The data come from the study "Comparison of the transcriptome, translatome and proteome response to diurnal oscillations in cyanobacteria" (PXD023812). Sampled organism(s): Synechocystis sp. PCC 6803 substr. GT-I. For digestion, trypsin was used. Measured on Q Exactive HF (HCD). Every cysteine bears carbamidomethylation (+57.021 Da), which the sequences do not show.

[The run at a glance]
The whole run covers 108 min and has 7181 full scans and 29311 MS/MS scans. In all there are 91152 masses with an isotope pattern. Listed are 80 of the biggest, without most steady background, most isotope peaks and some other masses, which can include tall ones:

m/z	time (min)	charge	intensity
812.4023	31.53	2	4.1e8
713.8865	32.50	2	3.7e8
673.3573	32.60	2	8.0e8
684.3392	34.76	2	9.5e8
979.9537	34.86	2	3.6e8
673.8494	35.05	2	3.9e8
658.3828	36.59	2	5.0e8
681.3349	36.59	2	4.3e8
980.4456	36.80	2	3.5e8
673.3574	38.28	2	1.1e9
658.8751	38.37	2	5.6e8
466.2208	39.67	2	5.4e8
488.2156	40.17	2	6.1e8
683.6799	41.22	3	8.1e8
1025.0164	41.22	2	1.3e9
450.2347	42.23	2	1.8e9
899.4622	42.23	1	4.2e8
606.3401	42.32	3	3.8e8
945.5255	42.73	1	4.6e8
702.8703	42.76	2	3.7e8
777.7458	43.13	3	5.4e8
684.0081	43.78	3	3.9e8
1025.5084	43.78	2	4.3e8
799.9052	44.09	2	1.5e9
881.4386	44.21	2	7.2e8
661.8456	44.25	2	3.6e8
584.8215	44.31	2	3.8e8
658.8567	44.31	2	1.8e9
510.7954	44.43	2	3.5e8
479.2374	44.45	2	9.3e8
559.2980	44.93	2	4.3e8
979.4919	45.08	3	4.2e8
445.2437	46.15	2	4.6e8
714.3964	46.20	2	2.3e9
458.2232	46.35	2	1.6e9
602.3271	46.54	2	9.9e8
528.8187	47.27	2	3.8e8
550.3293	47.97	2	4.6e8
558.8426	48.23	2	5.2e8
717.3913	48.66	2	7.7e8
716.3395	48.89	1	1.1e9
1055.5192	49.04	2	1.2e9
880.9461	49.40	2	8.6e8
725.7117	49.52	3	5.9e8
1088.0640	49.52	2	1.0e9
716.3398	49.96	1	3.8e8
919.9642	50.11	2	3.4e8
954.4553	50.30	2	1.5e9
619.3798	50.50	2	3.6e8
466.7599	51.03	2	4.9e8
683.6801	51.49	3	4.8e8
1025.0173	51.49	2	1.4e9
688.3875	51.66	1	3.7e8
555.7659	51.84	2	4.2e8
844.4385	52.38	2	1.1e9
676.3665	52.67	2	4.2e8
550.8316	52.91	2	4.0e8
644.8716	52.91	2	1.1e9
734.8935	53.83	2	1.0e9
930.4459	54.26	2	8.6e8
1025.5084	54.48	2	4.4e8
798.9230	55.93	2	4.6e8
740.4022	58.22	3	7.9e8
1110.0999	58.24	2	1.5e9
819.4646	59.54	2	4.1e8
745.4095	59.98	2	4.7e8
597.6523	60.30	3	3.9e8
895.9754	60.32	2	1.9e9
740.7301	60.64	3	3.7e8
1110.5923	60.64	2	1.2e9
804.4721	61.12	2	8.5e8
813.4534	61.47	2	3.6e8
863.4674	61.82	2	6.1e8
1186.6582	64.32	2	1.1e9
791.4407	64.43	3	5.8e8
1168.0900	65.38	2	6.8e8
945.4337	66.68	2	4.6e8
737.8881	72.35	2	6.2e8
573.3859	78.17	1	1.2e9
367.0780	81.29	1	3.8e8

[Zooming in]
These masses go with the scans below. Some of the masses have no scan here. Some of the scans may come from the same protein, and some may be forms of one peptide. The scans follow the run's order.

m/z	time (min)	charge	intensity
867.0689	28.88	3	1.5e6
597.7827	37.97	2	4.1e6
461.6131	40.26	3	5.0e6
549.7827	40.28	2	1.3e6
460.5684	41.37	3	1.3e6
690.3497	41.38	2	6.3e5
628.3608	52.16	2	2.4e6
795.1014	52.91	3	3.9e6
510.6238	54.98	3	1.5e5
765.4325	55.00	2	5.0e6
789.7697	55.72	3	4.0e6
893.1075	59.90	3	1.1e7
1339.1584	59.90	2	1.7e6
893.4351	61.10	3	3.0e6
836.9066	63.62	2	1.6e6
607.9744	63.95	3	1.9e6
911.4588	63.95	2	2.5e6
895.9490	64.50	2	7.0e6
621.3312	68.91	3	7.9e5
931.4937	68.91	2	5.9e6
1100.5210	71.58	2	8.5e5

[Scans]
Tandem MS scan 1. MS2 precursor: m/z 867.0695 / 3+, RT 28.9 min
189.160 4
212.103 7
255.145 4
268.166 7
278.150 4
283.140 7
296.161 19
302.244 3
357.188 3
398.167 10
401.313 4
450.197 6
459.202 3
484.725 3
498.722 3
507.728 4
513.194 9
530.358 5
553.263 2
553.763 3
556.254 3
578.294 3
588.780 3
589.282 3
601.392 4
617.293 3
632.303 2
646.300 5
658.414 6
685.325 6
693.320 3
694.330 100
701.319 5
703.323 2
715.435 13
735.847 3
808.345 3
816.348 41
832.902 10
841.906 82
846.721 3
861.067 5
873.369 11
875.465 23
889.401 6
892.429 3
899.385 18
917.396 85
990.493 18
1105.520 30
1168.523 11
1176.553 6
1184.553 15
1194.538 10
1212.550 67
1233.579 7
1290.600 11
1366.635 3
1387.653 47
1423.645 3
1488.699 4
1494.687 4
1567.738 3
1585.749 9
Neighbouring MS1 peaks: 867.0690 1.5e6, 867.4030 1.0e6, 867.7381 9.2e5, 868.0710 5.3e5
What it could be: not identified

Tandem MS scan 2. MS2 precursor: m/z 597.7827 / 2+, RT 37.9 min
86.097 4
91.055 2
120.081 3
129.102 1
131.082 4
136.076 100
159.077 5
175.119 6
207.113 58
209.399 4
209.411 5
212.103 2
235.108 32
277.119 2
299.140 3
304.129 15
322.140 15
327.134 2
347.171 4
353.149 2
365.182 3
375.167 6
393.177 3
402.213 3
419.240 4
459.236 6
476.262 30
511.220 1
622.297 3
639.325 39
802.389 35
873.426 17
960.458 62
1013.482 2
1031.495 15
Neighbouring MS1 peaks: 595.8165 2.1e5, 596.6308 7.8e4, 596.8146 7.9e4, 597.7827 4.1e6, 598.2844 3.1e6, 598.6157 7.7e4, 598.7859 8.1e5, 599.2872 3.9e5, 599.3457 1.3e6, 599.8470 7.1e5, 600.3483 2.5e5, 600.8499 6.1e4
What it could be:
#1 YASAYYGPFR: 0.99
Source protein: Delta-aminolevulinic acid dehydratase (hemB, P77969)
Labelled peaks:
120.081,immonium F
131.082,int(AS-CO)
136.076,immonium Y
159.077,int(AS)
175.119,y1
207.113,a2
235.108,b2
299.140,int(YY-CO)
304.129,b3-H2O
322.140,b3
327.134,int(YY)
365.182,a4
375.167,b4-H2O
393.177,b4
402.213,y3-NH3
419.240,y3
459.236,y4-NH3
476.262,y4
622.297,y5-NH3
639.325,y5
802.389,y6
873.426,y7
960.458,y8
1013.482,y9-H2O
1031.495,y9

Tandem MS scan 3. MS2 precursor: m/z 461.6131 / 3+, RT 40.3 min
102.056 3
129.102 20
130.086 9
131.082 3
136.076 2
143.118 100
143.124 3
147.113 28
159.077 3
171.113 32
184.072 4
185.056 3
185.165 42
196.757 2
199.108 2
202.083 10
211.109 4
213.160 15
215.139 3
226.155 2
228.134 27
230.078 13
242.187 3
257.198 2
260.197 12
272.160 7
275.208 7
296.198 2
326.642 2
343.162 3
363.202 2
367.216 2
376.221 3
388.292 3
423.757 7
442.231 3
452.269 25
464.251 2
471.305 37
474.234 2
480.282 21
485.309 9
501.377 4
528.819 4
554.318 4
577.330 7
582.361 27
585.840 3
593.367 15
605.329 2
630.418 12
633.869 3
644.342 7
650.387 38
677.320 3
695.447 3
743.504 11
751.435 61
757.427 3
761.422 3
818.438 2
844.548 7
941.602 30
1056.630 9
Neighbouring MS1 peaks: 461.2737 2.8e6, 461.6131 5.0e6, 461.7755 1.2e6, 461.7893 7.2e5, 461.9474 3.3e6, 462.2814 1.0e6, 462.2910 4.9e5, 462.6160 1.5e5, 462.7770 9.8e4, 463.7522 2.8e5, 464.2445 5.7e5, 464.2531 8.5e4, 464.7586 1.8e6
What it could be:
#1 VLNDPTLELLKK: 0.99
Source protein: Delta-aminolevulinic acid dehydratase (hemB, P77969)
Labelled peaks:
102.056,immonium E
129.102,y1-H2O
130.086,y1-NH3
147.113,y1
185.165,a2
213.160,b2
257.198,y2-H2O
275.208,y2
343.162,int(LND)
388.292,y3
442.231,b4
471.305,y8^2
501.377,y4
528.819,y9^2
554.318,int(PTLEL)
577.330,y10-NH3^2
585.840,y10^2
630.418,y5
633.869,y11-NH3^2
743.504,y6
844.548,y7
941.602,y8
1056.630,y9

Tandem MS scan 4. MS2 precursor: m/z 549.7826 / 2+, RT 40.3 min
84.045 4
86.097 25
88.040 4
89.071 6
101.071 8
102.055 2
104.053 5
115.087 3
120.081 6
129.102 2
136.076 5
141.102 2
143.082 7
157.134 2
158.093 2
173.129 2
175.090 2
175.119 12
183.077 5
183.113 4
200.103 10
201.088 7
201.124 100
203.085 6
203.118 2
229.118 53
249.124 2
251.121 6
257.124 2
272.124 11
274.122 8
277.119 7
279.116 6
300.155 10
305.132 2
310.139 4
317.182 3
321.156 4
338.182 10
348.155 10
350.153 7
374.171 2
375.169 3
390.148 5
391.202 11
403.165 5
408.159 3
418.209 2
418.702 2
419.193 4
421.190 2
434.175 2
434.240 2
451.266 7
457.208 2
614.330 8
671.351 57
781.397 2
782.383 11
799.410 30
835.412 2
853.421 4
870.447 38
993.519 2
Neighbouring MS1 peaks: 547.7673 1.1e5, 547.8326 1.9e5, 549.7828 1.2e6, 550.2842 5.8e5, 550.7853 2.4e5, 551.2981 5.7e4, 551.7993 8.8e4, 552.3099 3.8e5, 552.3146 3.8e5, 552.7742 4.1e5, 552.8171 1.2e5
What it could be:
#1 DLAQGYLYR: 0.99
Source protein: Slr0698 protein (slr0698, Q55960)
Labelled peaks:
84.045,immonium Q-NH3
86.097,immonium L/I
88.040,a1
101.071,immonium Q
136.076,immonium Y
158.093,y1-NH3
175.119,y1
200.103,int(AQ)
201.124,a2
229.118,b2
257.124,int(AQG)
300.155,b3
321.156,y2-NH3
338.182,y2
434.240,y3-NH3
451.266,y3
614.330,y4
671.351,y5
782.383,y6-NH3
799.410,y6
853.421,y7-NH3
870.447,y7

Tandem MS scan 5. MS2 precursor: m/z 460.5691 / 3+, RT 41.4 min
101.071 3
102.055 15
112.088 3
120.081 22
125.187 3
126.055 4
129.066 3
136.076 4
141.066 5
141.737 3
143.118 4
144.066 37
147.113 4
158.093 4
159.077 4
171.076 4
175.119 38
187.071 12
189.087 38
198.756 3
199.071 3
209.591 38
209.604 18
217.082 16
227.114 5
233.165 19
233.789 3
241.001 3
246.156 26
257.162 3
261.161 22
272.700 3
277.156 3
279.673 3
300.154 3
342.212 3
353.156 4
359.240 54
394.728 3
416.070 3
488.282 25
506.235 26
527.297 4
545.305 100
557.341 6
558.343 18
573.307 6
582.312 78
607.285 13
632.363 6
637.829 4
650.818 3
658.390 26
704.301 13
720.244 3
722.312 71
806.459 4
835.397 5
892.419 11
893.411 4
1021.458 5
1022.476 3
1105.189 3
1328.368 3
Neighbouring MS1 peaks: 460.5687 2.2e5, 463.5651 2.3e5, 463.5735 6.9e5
What it could be:
#1 DTSRFDLGELAR: 0.99
Source protein: Uncharacterized AAA domain-containing protein ycf46 (slr0374, Q55589)
Labelled peaks:
102.055,immonium E
112.088,immonium R-NH3
120.081,immonium F
158.093,y1-NH3
159.077,int(GE-CO)
175.119,y1
187.071,int(GE)
189.087,a2
199.071,b2-H2O
217.082,b2
246.156,y2
300.154,int(LGE)
342.212,y3-NH3
359.240,y3
488.282,y4
506.235,int(SRFD)
527.297,y5-H2O
545.305,y5
573.307,y10-H2O^2
582.312,y10^2
607.285,b5
658.390,y6
704.301,b6-H2O
722.312,b6
835.397,b7
892.419,b8
1021.458,b9

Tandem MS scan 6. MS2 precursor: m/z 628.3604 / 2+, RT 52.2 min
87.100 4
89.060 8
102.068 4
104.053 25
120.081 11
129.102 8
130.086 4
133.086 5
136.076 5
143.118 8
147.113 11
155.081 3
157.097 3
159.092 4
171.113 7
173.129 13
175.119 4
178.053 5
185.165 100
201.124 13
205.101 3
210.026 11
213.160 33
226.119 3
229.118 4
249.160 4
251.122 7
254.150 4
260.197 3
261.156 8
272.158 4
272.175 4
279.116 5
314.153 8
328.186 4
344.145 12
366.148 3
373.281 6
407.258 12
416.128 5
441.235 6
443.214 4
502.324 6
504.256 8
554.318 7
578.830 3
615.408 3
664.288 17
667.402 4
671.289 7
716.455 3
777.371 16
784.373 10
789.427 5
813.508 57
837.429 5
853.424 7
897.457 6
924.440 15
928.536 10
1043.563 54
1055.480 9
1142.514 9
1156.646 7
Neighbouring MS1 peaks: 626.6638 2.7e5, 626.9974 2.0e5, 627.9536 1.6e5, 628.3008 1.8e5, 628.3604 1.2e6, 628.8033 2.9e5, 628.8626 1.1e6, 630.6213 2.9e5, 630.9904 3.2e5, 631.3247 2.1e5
What it could be:
#1 VLN(deam)DPTLELLK: 0.99
Source protein: Delta-aminolevulinic acid dehydratase (hemB, P77969)
Labelled peaks:
129.102,y1-H2O
130.086,y1-NH3
147.113,y1
185.165,a2
201.124,int(LN(deam)-CO)
213.160,b2
229.118,int(LN(deam))
260.197,y2
328.186,b3
344.145,int(LN(deam)D)
373.281,y3
407.258,y7^2
441.235,int(PTLE)
443.214,b4
502.324,y4
554.318,int(PTLEL)
578.830,y10^2
615.408,y5
667.402,int(PTLELL)
716.455,y6
813.508,y7
928.536,y8
1043.563,y9
1156.646,y10

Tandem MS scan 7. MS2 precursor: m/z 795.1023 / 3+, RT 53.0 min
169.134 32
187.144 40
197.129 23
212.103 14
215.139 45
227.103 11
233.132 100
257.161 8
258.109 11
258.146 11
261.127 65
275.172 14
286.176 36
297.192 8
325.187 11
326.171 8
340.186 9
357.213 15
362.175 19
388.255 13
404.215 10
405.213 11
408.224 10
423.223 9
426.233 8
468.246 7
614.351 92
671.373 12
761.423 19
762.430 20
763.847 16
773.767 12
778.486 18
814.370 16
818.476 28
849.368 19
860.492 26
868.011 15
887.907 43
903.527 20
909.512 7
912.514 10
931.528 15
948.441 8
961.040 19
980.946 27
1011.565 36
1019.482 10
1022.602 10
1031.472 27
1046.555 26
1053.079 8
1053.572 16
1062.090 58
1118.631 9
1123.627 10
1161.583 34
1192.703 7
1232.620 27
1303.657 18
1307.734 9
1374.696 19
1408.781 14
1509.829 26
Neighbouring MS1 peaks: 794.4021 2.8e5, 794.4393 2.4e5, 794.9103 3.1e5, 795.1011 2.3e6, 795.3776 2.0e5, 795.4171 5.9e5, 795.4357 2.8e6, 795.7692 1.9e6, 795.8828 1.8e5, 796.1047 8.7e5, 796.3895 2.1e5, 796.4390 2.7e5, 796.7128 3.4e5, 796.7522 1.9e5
What it could be:
#1 M(ox)LTTDAVLTVLRPVQDPELQK: 0.99
Source protein: Iron-sulfur cluster carrier protein (mrp, P53383)
Labelled peaks:
187.144,int(LT-CO)
197.129,b2-CH4SO
215.139,int(LT)
227.103,int(PE)
233.132,a2
257.161,y2-H2O
258.146,y2-NH3
261.127,b2
275.172,y2
325.187,int(PVQ)
340.186,int(PEL)
362.175,b3
388.255,y3
468.246,int(PELQ)
614.351,y5
773.767,parent-CH4SO^3
818.476,y14^2
868.011,y15^2
903.527,y16^2
961.040,y17^2
1011.565,y18^2
1046.555,b19-NH3^2
1053.079,y19-H2O^2
1053.572,y19-H2O^2 13C
1062.090,y19^2
1118.631,y20^2
1509.829,b14-NH3

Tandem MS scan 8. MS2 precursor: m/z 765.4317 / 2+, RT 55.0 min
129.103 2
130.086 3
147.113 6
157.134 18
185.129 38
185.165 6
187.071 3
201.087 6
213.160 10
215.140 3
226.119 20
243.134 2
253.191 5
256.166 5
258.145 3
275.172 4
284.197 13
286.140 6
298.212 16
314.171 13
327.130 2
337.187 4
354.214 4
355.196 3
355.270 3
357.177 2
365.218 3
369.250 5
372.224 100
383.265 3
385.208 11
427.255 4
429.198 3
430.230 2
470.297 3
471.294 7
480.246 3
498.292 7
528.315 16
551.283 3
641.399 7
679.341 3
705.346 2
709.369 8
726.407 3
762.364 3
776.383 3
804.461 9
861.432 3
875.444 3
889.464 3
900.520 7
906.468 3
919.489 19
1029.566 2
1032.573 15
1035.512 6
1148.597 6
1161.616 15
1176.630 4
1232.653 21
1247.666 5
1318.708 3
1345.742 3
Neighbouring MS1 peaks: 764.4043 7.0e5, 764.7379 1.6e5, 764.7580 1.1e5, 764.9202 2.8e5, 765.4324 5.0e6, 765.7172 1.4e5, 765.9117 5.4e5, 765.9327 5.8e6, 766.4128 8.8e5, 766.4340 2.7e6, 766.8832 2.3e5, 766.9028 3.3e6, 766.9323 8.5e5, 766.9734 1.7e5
What it could be:
#1 LAIAELDYLGVPQK: 0.99
Source protein: Transcription antitermination protein NusB (nusB, P74395)
Labelled peaks:
129.103,y1-H2O
130.086,y1-NH3
147.113,y1
157.134,a2
185.129,b2
201.087,int(AE)
215.140,int(EL-CO)
226.119,int(PQ)
243.134,int(EL)
256.166,int(AIA)
258.145,y2-NH3
275.172,y2
298.212,b3
314.171,int(IAE)
354.214,y3-H2O
355.196,y3-NH3
369.250,b4
372.224,y3
385.208,int(AIAE)
427.255,int(IAEL)
429.198,int(AELD)
470.297,a5
471.294,y4
498.292,b5
528.315,y5
641.399,y6
726.407,b7
804.461,y7
889.464,b8
919.489,y8
1032.573,y9
1161.616,y10
1232.653,y11
1345.742,y12

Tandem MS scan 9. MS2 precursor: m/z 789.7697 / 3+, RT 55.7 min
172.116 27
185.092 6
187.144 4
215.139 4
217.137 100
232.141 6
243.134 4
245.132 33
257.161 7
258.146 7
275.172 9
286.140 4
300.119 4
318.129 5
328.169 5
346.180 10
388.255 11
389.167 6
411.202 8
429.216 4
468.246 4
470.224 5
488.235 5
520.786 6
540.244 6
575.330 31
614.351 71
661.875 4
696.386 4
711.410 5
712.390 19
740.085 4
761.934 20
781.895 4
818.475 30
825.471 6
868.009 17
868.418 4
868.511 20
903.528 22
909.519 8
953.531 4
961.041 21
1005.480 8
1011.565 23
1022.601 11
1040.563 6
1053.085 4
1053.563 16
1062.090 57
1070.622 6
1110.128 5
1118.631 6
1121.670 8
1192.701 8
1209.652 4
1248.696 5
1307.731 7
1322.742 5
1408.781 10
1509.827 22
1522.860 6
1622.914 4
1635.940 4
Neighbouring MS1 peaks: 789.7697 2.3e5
Relative to scan 7, this peptide measures about 16.00 Da lighter. Shared peaks include that scan's y5, y14^2, y15^2, y16^2, y17^2, y18^2, y19^2 and y20^2. Moved by the same mass: that scan's b2 to 245.132, b3 to 346.180.
What it could be:
#1 MLTTDAVLTVLRPVQDPELQK: 0.99
Source protein: Iron-sulfur cluster carrier protein (mrp, P53383)
Labelled peaks:
187.144,int(LT-CO)
215.139,int(LT)
217.137,a2
243.134,int(EL)
245.132,b2
257.161,y2-H2O
258.146,y2-NH3
275.172,y2
286.140,int(DAV)
300.119,int(TTD-H2O)
318.129,int(TTD)
328.169,b3-H2O
346.180,b3
388.255,y3
389.167,int(TTDA)
468.246,int(PELQ)
614.351,y5
661.875,y11^2
711.410,y12^2
761.934,y13^2
818.475,y14^2
868.009,y15^2
868.511,y15^2 13C
903.528,y16^2
961.041,y17^2
1011.565,y18^2
1053.085,y19-H2O^2
1053.563,y9
1062.090,y19^2
1110.128,y20-NH3^2
1118.631,y20^2
1209.652,y10
1322.742,y11
1522.860,y13
1635.940,y14

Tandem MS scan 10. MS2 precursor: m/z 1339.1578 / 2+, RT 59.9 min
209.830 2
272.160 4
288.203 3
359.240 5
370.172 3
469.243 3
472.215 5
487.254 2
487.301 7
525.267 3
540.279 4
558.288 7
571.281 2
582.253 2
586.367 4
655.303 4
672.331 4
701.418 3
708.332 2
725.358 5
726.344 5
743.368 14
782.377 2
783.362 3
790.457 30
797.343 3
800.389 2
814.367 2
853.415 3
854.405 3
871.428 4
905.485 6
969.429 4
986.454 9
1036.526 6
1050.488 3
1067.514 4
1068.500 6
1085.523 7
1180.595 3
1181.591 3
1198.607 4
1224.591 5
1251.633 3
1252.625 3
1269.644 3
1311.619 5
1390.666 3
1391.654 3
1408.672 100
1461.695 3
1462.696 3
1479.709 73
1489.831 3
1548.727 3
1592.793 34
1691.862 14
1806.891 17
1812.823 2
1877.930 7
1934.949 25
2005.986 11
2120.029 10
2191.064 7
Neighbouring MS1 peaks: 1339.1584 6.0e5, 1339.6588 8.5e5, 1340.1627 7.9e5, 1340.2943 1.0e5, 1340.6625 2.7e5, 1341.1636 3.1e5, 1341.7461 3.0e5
What it could be:
#1 TAVSQANAGADVIAPSGMMDGFVQAIR: 0.99
Source protein: Delta-aminolevulinic acid dehydratase (hemB, P77969)
Labelled peaks:
272.160,b3
288.203,y2
359.240,y3
469.243,b5-H2O
487.254,b5
487.301,y4
540.279,b6-H2O
558.288,b6
586.367,y5
655.303,b7-NH3
672.331,b7
725.358,b8-H2O
726.344,b8-NH3
743.368,b8
782.377,b9-H2O
783.362,b9-NH3
790.457,y7
800.389,b9
853.415,b10-H2O
854.405,b10-NH3
871.428,b10
905.485,y8
969.429,b11-NH3
986.454,b11
1036.526,y9
1067.514,b12-H2O
1068.500,b12-NH3
1085.523,b12
1180.595,b13-H2O
1181.591,b13-NH3
1198.607,b13
1224.591,y11
1251.633,b14-H2O
1252.625,b14-NH3
1269.644,b14
1311.619,y12
1390.666,y13-H2O
1391.654,y13-NH3
1408.672,y13
1461.695,y14-H2O
1462.696,y14-H2O 13C
1479.709,y14
1592.793,y15
1691.862,y16
1806.891,y17
1877.930,y18
1934.949,y19
2005.986,y20
2120.029,y21
2191.064,y22

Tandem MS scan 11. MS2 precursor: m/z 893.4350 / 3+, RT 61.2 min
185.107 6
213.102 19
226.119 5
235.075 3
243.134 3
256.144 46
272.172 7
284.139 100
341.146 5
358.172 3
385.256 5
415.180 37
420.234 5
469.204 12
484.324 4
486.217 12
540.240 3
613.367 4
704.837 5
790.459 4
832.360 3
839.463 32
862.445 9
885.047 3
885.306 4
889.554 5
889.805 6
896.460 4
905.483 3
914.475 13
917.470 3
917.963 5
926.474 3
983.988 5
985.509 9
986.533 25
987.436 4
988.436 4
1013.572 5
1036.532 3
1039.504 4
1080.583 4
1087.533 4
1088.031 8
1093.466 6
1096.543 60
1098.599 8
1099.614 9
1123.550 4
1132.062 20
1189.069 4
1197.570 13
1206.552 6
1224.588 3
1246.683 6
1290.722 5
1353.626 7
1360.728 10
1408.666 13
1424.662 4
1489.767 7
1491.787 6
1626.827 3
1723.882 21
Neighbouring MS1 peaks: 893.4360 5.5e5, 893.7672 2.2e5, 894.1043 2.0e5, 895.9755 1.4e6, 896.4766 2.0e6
What it could be:
#1 TAVSQAN(deam)AGADVIAPSGMMDGFVQAIR: 0.35
Source protein: Delta-aminolevulinic acid dehydratase (hemB, P77969), if the peptide is right
Labelled peaks:
704.837,y13^2
790.459,y7
905.483,y8
987.436,b11
988.436,b11 13C
1036.532,y9
1087.533,y22-H2O^2
1088.031,y22-NH3^2
1096.543,y22^2
1224.588,y11
1408.666,y13

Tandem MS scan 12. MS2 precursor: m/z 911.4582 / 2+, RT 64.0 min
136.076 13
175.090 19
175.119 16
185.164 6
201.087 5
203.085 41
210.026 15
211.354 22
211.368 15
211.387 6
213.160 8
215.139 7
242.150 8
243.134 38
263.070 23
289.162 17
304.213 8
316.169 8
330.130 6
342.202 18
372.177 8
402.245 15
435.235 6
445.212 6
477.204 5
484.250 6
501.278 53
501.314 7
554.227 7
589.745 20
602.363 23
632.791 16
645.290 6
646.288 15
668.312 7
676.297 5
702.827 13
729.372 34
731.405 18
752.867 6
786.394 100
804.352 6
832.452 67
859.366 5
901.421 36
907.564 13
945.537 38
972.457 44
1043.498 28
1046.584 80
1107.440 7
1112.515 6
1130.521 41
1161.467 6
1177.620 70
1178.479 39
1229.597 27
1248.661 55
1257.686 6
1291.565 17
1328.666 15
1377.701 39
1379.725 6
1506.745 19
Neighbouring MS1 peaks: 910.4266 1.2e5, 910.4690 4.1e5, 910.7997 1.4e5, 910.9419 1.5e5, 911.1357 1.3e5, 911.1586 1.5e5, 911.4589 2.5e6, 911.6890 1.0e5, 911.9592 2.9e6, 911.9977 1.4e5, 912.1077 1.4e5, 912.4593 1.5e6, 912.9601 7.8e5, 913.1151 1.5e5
What it could be:
#1 AMLEEAMTLTETVINR: 0.99
Source protein: Transcription antitermination protein NusB (nusB, P74395)
Labelled peaks:
175.090,a2
175.119,y1
185.164,int(VI-CO)
201.087,int(EA)
203.085,b2
213.160,int(VI)
215.139,int(TL)
243.134,int(LE)
289.162,y2
316.169,b3
330.130,int(EEA)
372.177,int(LEE)
402.245,y3
445.212,b4
501.314,y4
602.363,y5
645.290,b6
731.405,y6
832.452,y7
859.366,b8-H2O
945.537,y8
972.457,b9-H2O
1046.584,y9
1177.620,y10
1248.661,y11
1377.701,y12
1506.745,y13

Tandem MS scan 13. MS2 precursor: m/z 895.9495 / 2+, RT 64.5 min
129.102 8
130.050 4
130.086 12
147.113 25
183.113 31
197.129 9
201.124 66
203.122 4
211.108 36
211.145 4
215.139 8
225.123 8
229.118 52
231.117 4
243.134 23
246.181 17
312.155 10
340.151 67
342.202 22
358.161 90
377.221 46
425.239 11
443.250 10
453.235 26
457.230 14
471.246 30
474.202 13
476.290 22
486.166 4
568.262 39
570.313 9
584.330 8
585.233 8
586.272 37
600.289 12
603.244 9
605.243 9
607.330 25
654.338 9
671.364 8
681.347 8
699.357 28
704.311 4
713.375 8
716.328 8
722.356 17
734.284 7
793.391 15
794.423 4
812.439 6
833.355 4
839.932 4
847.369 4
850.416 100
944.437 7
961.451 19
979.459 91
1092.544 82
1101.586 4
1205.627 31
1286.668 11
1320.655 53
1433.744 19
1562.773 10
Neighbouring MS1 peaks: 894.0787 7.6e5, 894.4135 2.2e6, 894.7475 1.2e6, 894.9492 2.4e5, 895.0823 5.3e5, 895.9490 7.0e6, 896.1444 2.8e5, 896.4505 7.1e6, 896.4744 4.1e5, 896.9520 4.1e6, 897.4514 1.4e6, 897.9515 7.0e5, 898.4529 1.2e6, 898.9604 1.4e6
What it could be:
#1 EVELDLLEGADMVMVK: 0.99
Source protein: Delta-aminolevulinic acid dehydratase (hemB, P77969)
Labelled peaks:
129.102,y1-H2O
130.086,y1-NH3
147.113,y1
201.124,a2
203.122,int(MV-CO)
211.108,b2-H2O
215.139,int(EL-CO)
225.123,int(EL-H2O)
229.118,b2
231.117,int(MV)
243.134,int(EL)
246.181,y2
340.151,b3-H2O
342.202,int(VEL)
358.161,b3
377.221,y3
443.250,a4
453.235,b4-H2O
457.230,int(VELD)
471.246,b4
476.290,y4
568.262,b5-H2O
586.272,b5
607.330,y5
671.364,a6
681.347,b6-H2O
699.357,b6
722.356,y6
793.391,y7
794.423,b7-H2O
812.439,b7
850.416,y8
961.451,y9-H2O
979.459,y9
1092.544,y10
1205.627,y11
1320.655,y12
1433.744,y13
1562.773,y14

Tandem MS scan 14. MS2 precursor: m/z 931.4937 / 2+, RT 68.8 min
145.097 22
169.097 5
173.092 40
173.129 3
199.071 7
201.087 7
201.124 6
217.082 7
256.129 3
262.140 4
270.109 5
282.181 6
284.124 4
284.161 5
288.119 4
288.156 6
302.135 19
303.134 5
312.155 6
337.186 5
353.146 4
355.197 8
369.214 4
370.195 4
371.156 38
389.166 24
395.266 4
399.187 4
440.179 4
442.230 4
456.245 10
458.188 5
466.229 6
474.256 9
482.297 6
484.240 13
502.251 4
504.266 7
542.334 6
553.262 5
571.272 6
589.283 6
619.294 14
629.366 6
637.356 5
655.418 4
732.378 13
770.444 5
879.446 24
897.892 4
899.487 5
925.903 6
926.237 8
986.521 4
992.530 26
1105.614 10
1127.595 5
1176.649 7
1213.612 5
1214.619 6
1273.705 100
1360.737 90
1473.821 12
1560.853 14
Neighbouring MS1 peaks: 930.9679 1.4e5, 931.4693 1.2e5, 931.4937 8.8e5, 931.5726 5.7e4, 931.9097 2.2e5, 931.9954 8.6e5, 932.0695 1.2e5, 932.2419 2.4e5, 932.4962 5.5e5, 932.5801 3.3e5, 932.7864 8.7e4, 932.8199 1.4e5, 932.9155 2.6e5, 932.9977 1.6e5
What it could be:
#1 TAESISPAILFIDELDK: 0.99
Source protein: Uncharacterized AAA domain-containing protein ycf46 (slr0374, Q55589)
Labelled peaks:
145.097,a2
169.097,int(PA)
173.092,b2
173.129,int(SI-CO)
199.071,int(ES-H2O)
201.087,int(AE)
201.124,int(SI)
217.082,int(ES)
256.129,int(SPA)
262.140,y2
270.109,int(AES-H2O)
282.181,int(PAI)
284.124,b3-H2O
288.119,int(AES)
288.156,int(SIS)
302.135,b3
369.214,int(ISPA)
371.156,b4-H2O
389.166,b4
395.266,int(PAIL)
474.256,a5
484.240,b5-H2O
502.251,b5
504.266,y4
542.334,int(PAILF)
571.272,b6-H2O
589.283,b6
619.294,y5
637.356,y11^2
655.418,int(PAILFI)
732.378,y6
879.446,y7
992.530,y8
1105.614,y9
1176.649,y10
1273.705,y11
1360.737,y12
1473.821,y13
1560.853,y14

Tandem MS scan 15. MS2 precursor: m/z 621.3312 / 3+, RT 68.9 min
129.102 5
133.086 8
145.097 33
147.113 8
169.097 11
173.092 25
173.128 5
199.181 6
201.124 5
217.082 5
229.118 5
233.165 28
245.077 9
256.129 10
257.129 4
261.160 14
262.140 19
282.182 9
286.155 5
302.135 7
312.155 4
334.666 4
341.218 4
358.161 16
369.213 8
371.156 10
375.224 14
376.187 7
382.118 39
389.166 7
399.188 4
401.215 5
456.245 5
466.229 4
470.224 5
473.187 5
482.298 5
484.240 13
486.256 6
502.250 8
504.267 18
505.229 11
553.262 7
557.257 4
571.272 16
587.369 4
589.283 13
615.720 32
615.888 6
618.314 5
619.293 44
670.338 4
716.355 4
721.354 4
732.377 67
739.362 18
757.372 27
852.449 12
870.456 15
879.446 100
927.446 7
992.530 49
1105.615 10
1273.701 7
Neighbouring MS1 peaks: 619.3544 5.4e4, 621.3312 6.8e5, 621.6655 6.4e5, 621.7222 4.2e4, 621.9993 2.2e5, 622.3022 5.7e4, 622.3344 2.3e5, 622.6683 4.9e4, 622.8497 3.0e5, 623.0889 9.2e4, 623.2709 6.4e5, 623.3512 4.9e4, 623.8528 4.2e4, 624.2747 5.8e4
The same neutral mass as scan 14, at another charge and at about the same time. Shared peaks include that scan's y2, y4, y5, y6, y7, y8, y9 and y11.
What it could be:
#1 TAESISPAILFIDELDK: 0.99
Source protein: Uncharacterized AAA domain-containing protein ycf46 (slr0374, Q55589)
Labelled peaks:
129.102,y1-H2O
145.097,a2
147.113,y1
169.097,int(PA)
173.092,b2
173.128,int(SI-CO)
201.124,int(SI)
217.082,int(ES)
229.118,int(ID)
233.165,int(LF-CO)
245.077,int(DE)
256.129,int(SPA)
261.160,int(LF)
262.140,y2
282.182,int(PAI)
302.135,b3
358.161,int(IDE)
369.213,int(ISPA)
371.156,b4-H2O
375.224,y3
376.187,int(FID)
389.166,b4
473.187,int(DELD)
484.240,b5-H2O
486.256,y4-H2O
502.250,b5
504.267,y4
505.229,int(FIDE)
571.272,b6-H2O
589.283,b6
619.293,y5
732.377,y6
739.362,b8-H2O
757.372,b8
852.449,b9-H2O
870.456,b9
879.446,y7
992.530,y8
1105.615,y9
1273.701,y11

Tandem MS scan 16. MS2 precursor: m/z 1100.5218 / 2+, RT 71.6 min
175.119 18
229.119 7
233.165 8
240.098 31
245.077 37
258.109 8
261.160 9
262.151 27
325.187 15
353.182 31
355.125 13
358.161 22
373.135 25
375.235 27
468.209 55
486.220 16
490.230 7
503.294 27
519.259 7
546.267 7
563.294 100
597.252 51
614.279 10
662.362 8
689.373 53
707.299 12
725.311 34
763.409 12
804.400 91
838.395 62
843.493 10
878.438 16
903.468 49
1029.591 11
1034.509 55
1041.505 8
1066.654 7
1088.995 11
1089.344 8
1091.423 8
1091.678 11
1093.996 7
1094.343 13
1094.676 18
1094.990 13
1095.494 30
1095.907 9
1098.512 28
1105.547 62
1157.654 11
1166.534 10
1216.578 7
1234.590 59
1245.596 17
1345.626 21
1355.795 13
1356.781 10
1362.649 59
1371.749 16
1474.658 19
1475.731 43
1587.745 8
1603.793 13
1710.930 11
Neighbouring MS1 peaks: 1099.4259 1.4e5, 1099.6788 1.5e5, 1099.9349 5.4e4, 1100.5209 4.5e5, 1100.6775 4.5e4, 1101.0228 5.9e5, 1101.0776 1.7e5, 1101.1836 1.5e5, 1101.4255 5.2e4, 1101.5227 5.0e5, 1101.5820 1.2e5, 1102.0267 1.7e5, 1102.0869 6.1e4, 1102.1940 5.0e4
What it could be:
#1 (pyro)-QQIDEQLQEAMVDWQLSR: 0.99
Source protein: Transcription antitermination protein NusB (nusB, P74395)
Labelled peaks:
175.119,y1
229.119,int(ID)
240.098,b2
245.077,int(DE)
258.109,int(EQ)
262.151,y2
325.187,a3
353.182,b3
355.125,int(DEQ-H2O)
358.161,int(IDE)
373.135,int(DEQ)
375.235,y3
468.209,b4
486.220,int(QIDE)
503.294,y4
597.252,b5
689.373,y5
707.299,b6-H2O
725.311,b6
804.400,y6
838.395,b7
903.468,y7
1034.509,y8
1095.494,b9
1105.547,y9
1166.534,b10
1216.578,y10-H2O
1234.590,y10
1345.626,y11-NH3
1362.649,y11
1475.731,y12
1603.793,y13
Likely interfering peptide: LFNDPEIDVQSVAADVIGGLK, 2+, precursor 1100.58. Ions: b2 261.160, b4 490.230, y9 843.493, y11 1029.591, y12 1157.654, y14 1371.749, y17 1710.930

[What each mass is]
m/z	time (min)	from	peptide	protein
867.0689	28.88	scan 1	unassigned	-
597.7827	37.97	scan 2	YASAYYGPFR	hemB
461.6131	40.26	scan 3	VLNDPTLELLKK	hemB
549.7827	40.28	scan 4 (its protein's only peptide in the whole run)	DLAQGYLYR	Slr0698 protein (Q55960) (rests on one peptide)
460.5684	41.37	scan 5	DTSRFDLGELAR	Uncharacterized AAA domain-containing protein ycf46 (Q55589)
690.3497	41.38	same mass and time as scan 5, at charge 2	DTSRFDLGELAR	Uncharacterized AAA domain-containing protein ycf46 (Q55589)
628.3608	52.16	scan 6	VLN(deam)DPTLELLK	hemB
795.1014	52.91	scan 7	M(ox)LTTDAVLTVLRPVQDPELQK	mrp
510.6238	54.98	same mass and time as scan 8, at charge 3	LAIAELDYLGVPQK	nusB
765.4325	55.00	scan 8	LAIAELDYLGVPQK	nusB
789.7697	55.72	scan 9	MLTTDAVLTVLRPVQDPELQK	mrp
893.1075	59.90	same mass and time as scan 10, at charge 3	TAVSQANAGADVIAPSGMMDGFVQAIR	hemB
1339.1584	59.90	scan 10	TAVSQANAGADVIAPSGMMDGFVQAIR	hemB
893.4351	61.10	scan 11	TAVSQAN(deam)AGADVIAPSGMMDGFVQAIR (only a guess)	hemB, if the peptide is right
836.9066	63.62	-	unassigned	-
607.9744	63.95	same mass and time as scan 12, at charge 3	AMLEEAMTLTETVINR	nusB
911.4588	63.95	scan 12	AMLEEAMTLTETVINR	nusB
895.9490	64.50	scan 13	EVELDLLEGADMVMVK	hemB
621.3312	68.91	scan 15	TAESISPAILFIDELDK	Uncharacterized AAA domain-containing protein ycf46 (Q55589)
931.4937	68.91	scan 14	TAESISPAILFIDELDK	Uncharacterized AAA domain-containing protein ycf46 (Q55589)
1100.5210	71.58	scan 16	(pyro)-QQIDEQLQEAMVDWQLSR	nusB

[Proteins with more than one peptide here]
- Scans 2, 3, 6, 10 and 13: 5 peptides of Delta-aminolevulinic acid dehydratase (hemB, P77969). These scans cover residues 141-179, 199-208 and 236-251 of its 327 residues. Scan 11 may belong here too.
- Scans 5, 14 and 15: 2 peptides of Uncharacterized AAA domain-containing protein ycf46 (slr0374, Q55589). These scans cover residues 313-329 and 413-424 of its 501 residues.
- Scans 8, 12 and 16: 3 peptides of Transcription antitermination protein NusB (nusB, P74395). These scans cover residues 85-100, 135-152 and 163-176 of its 221 residues.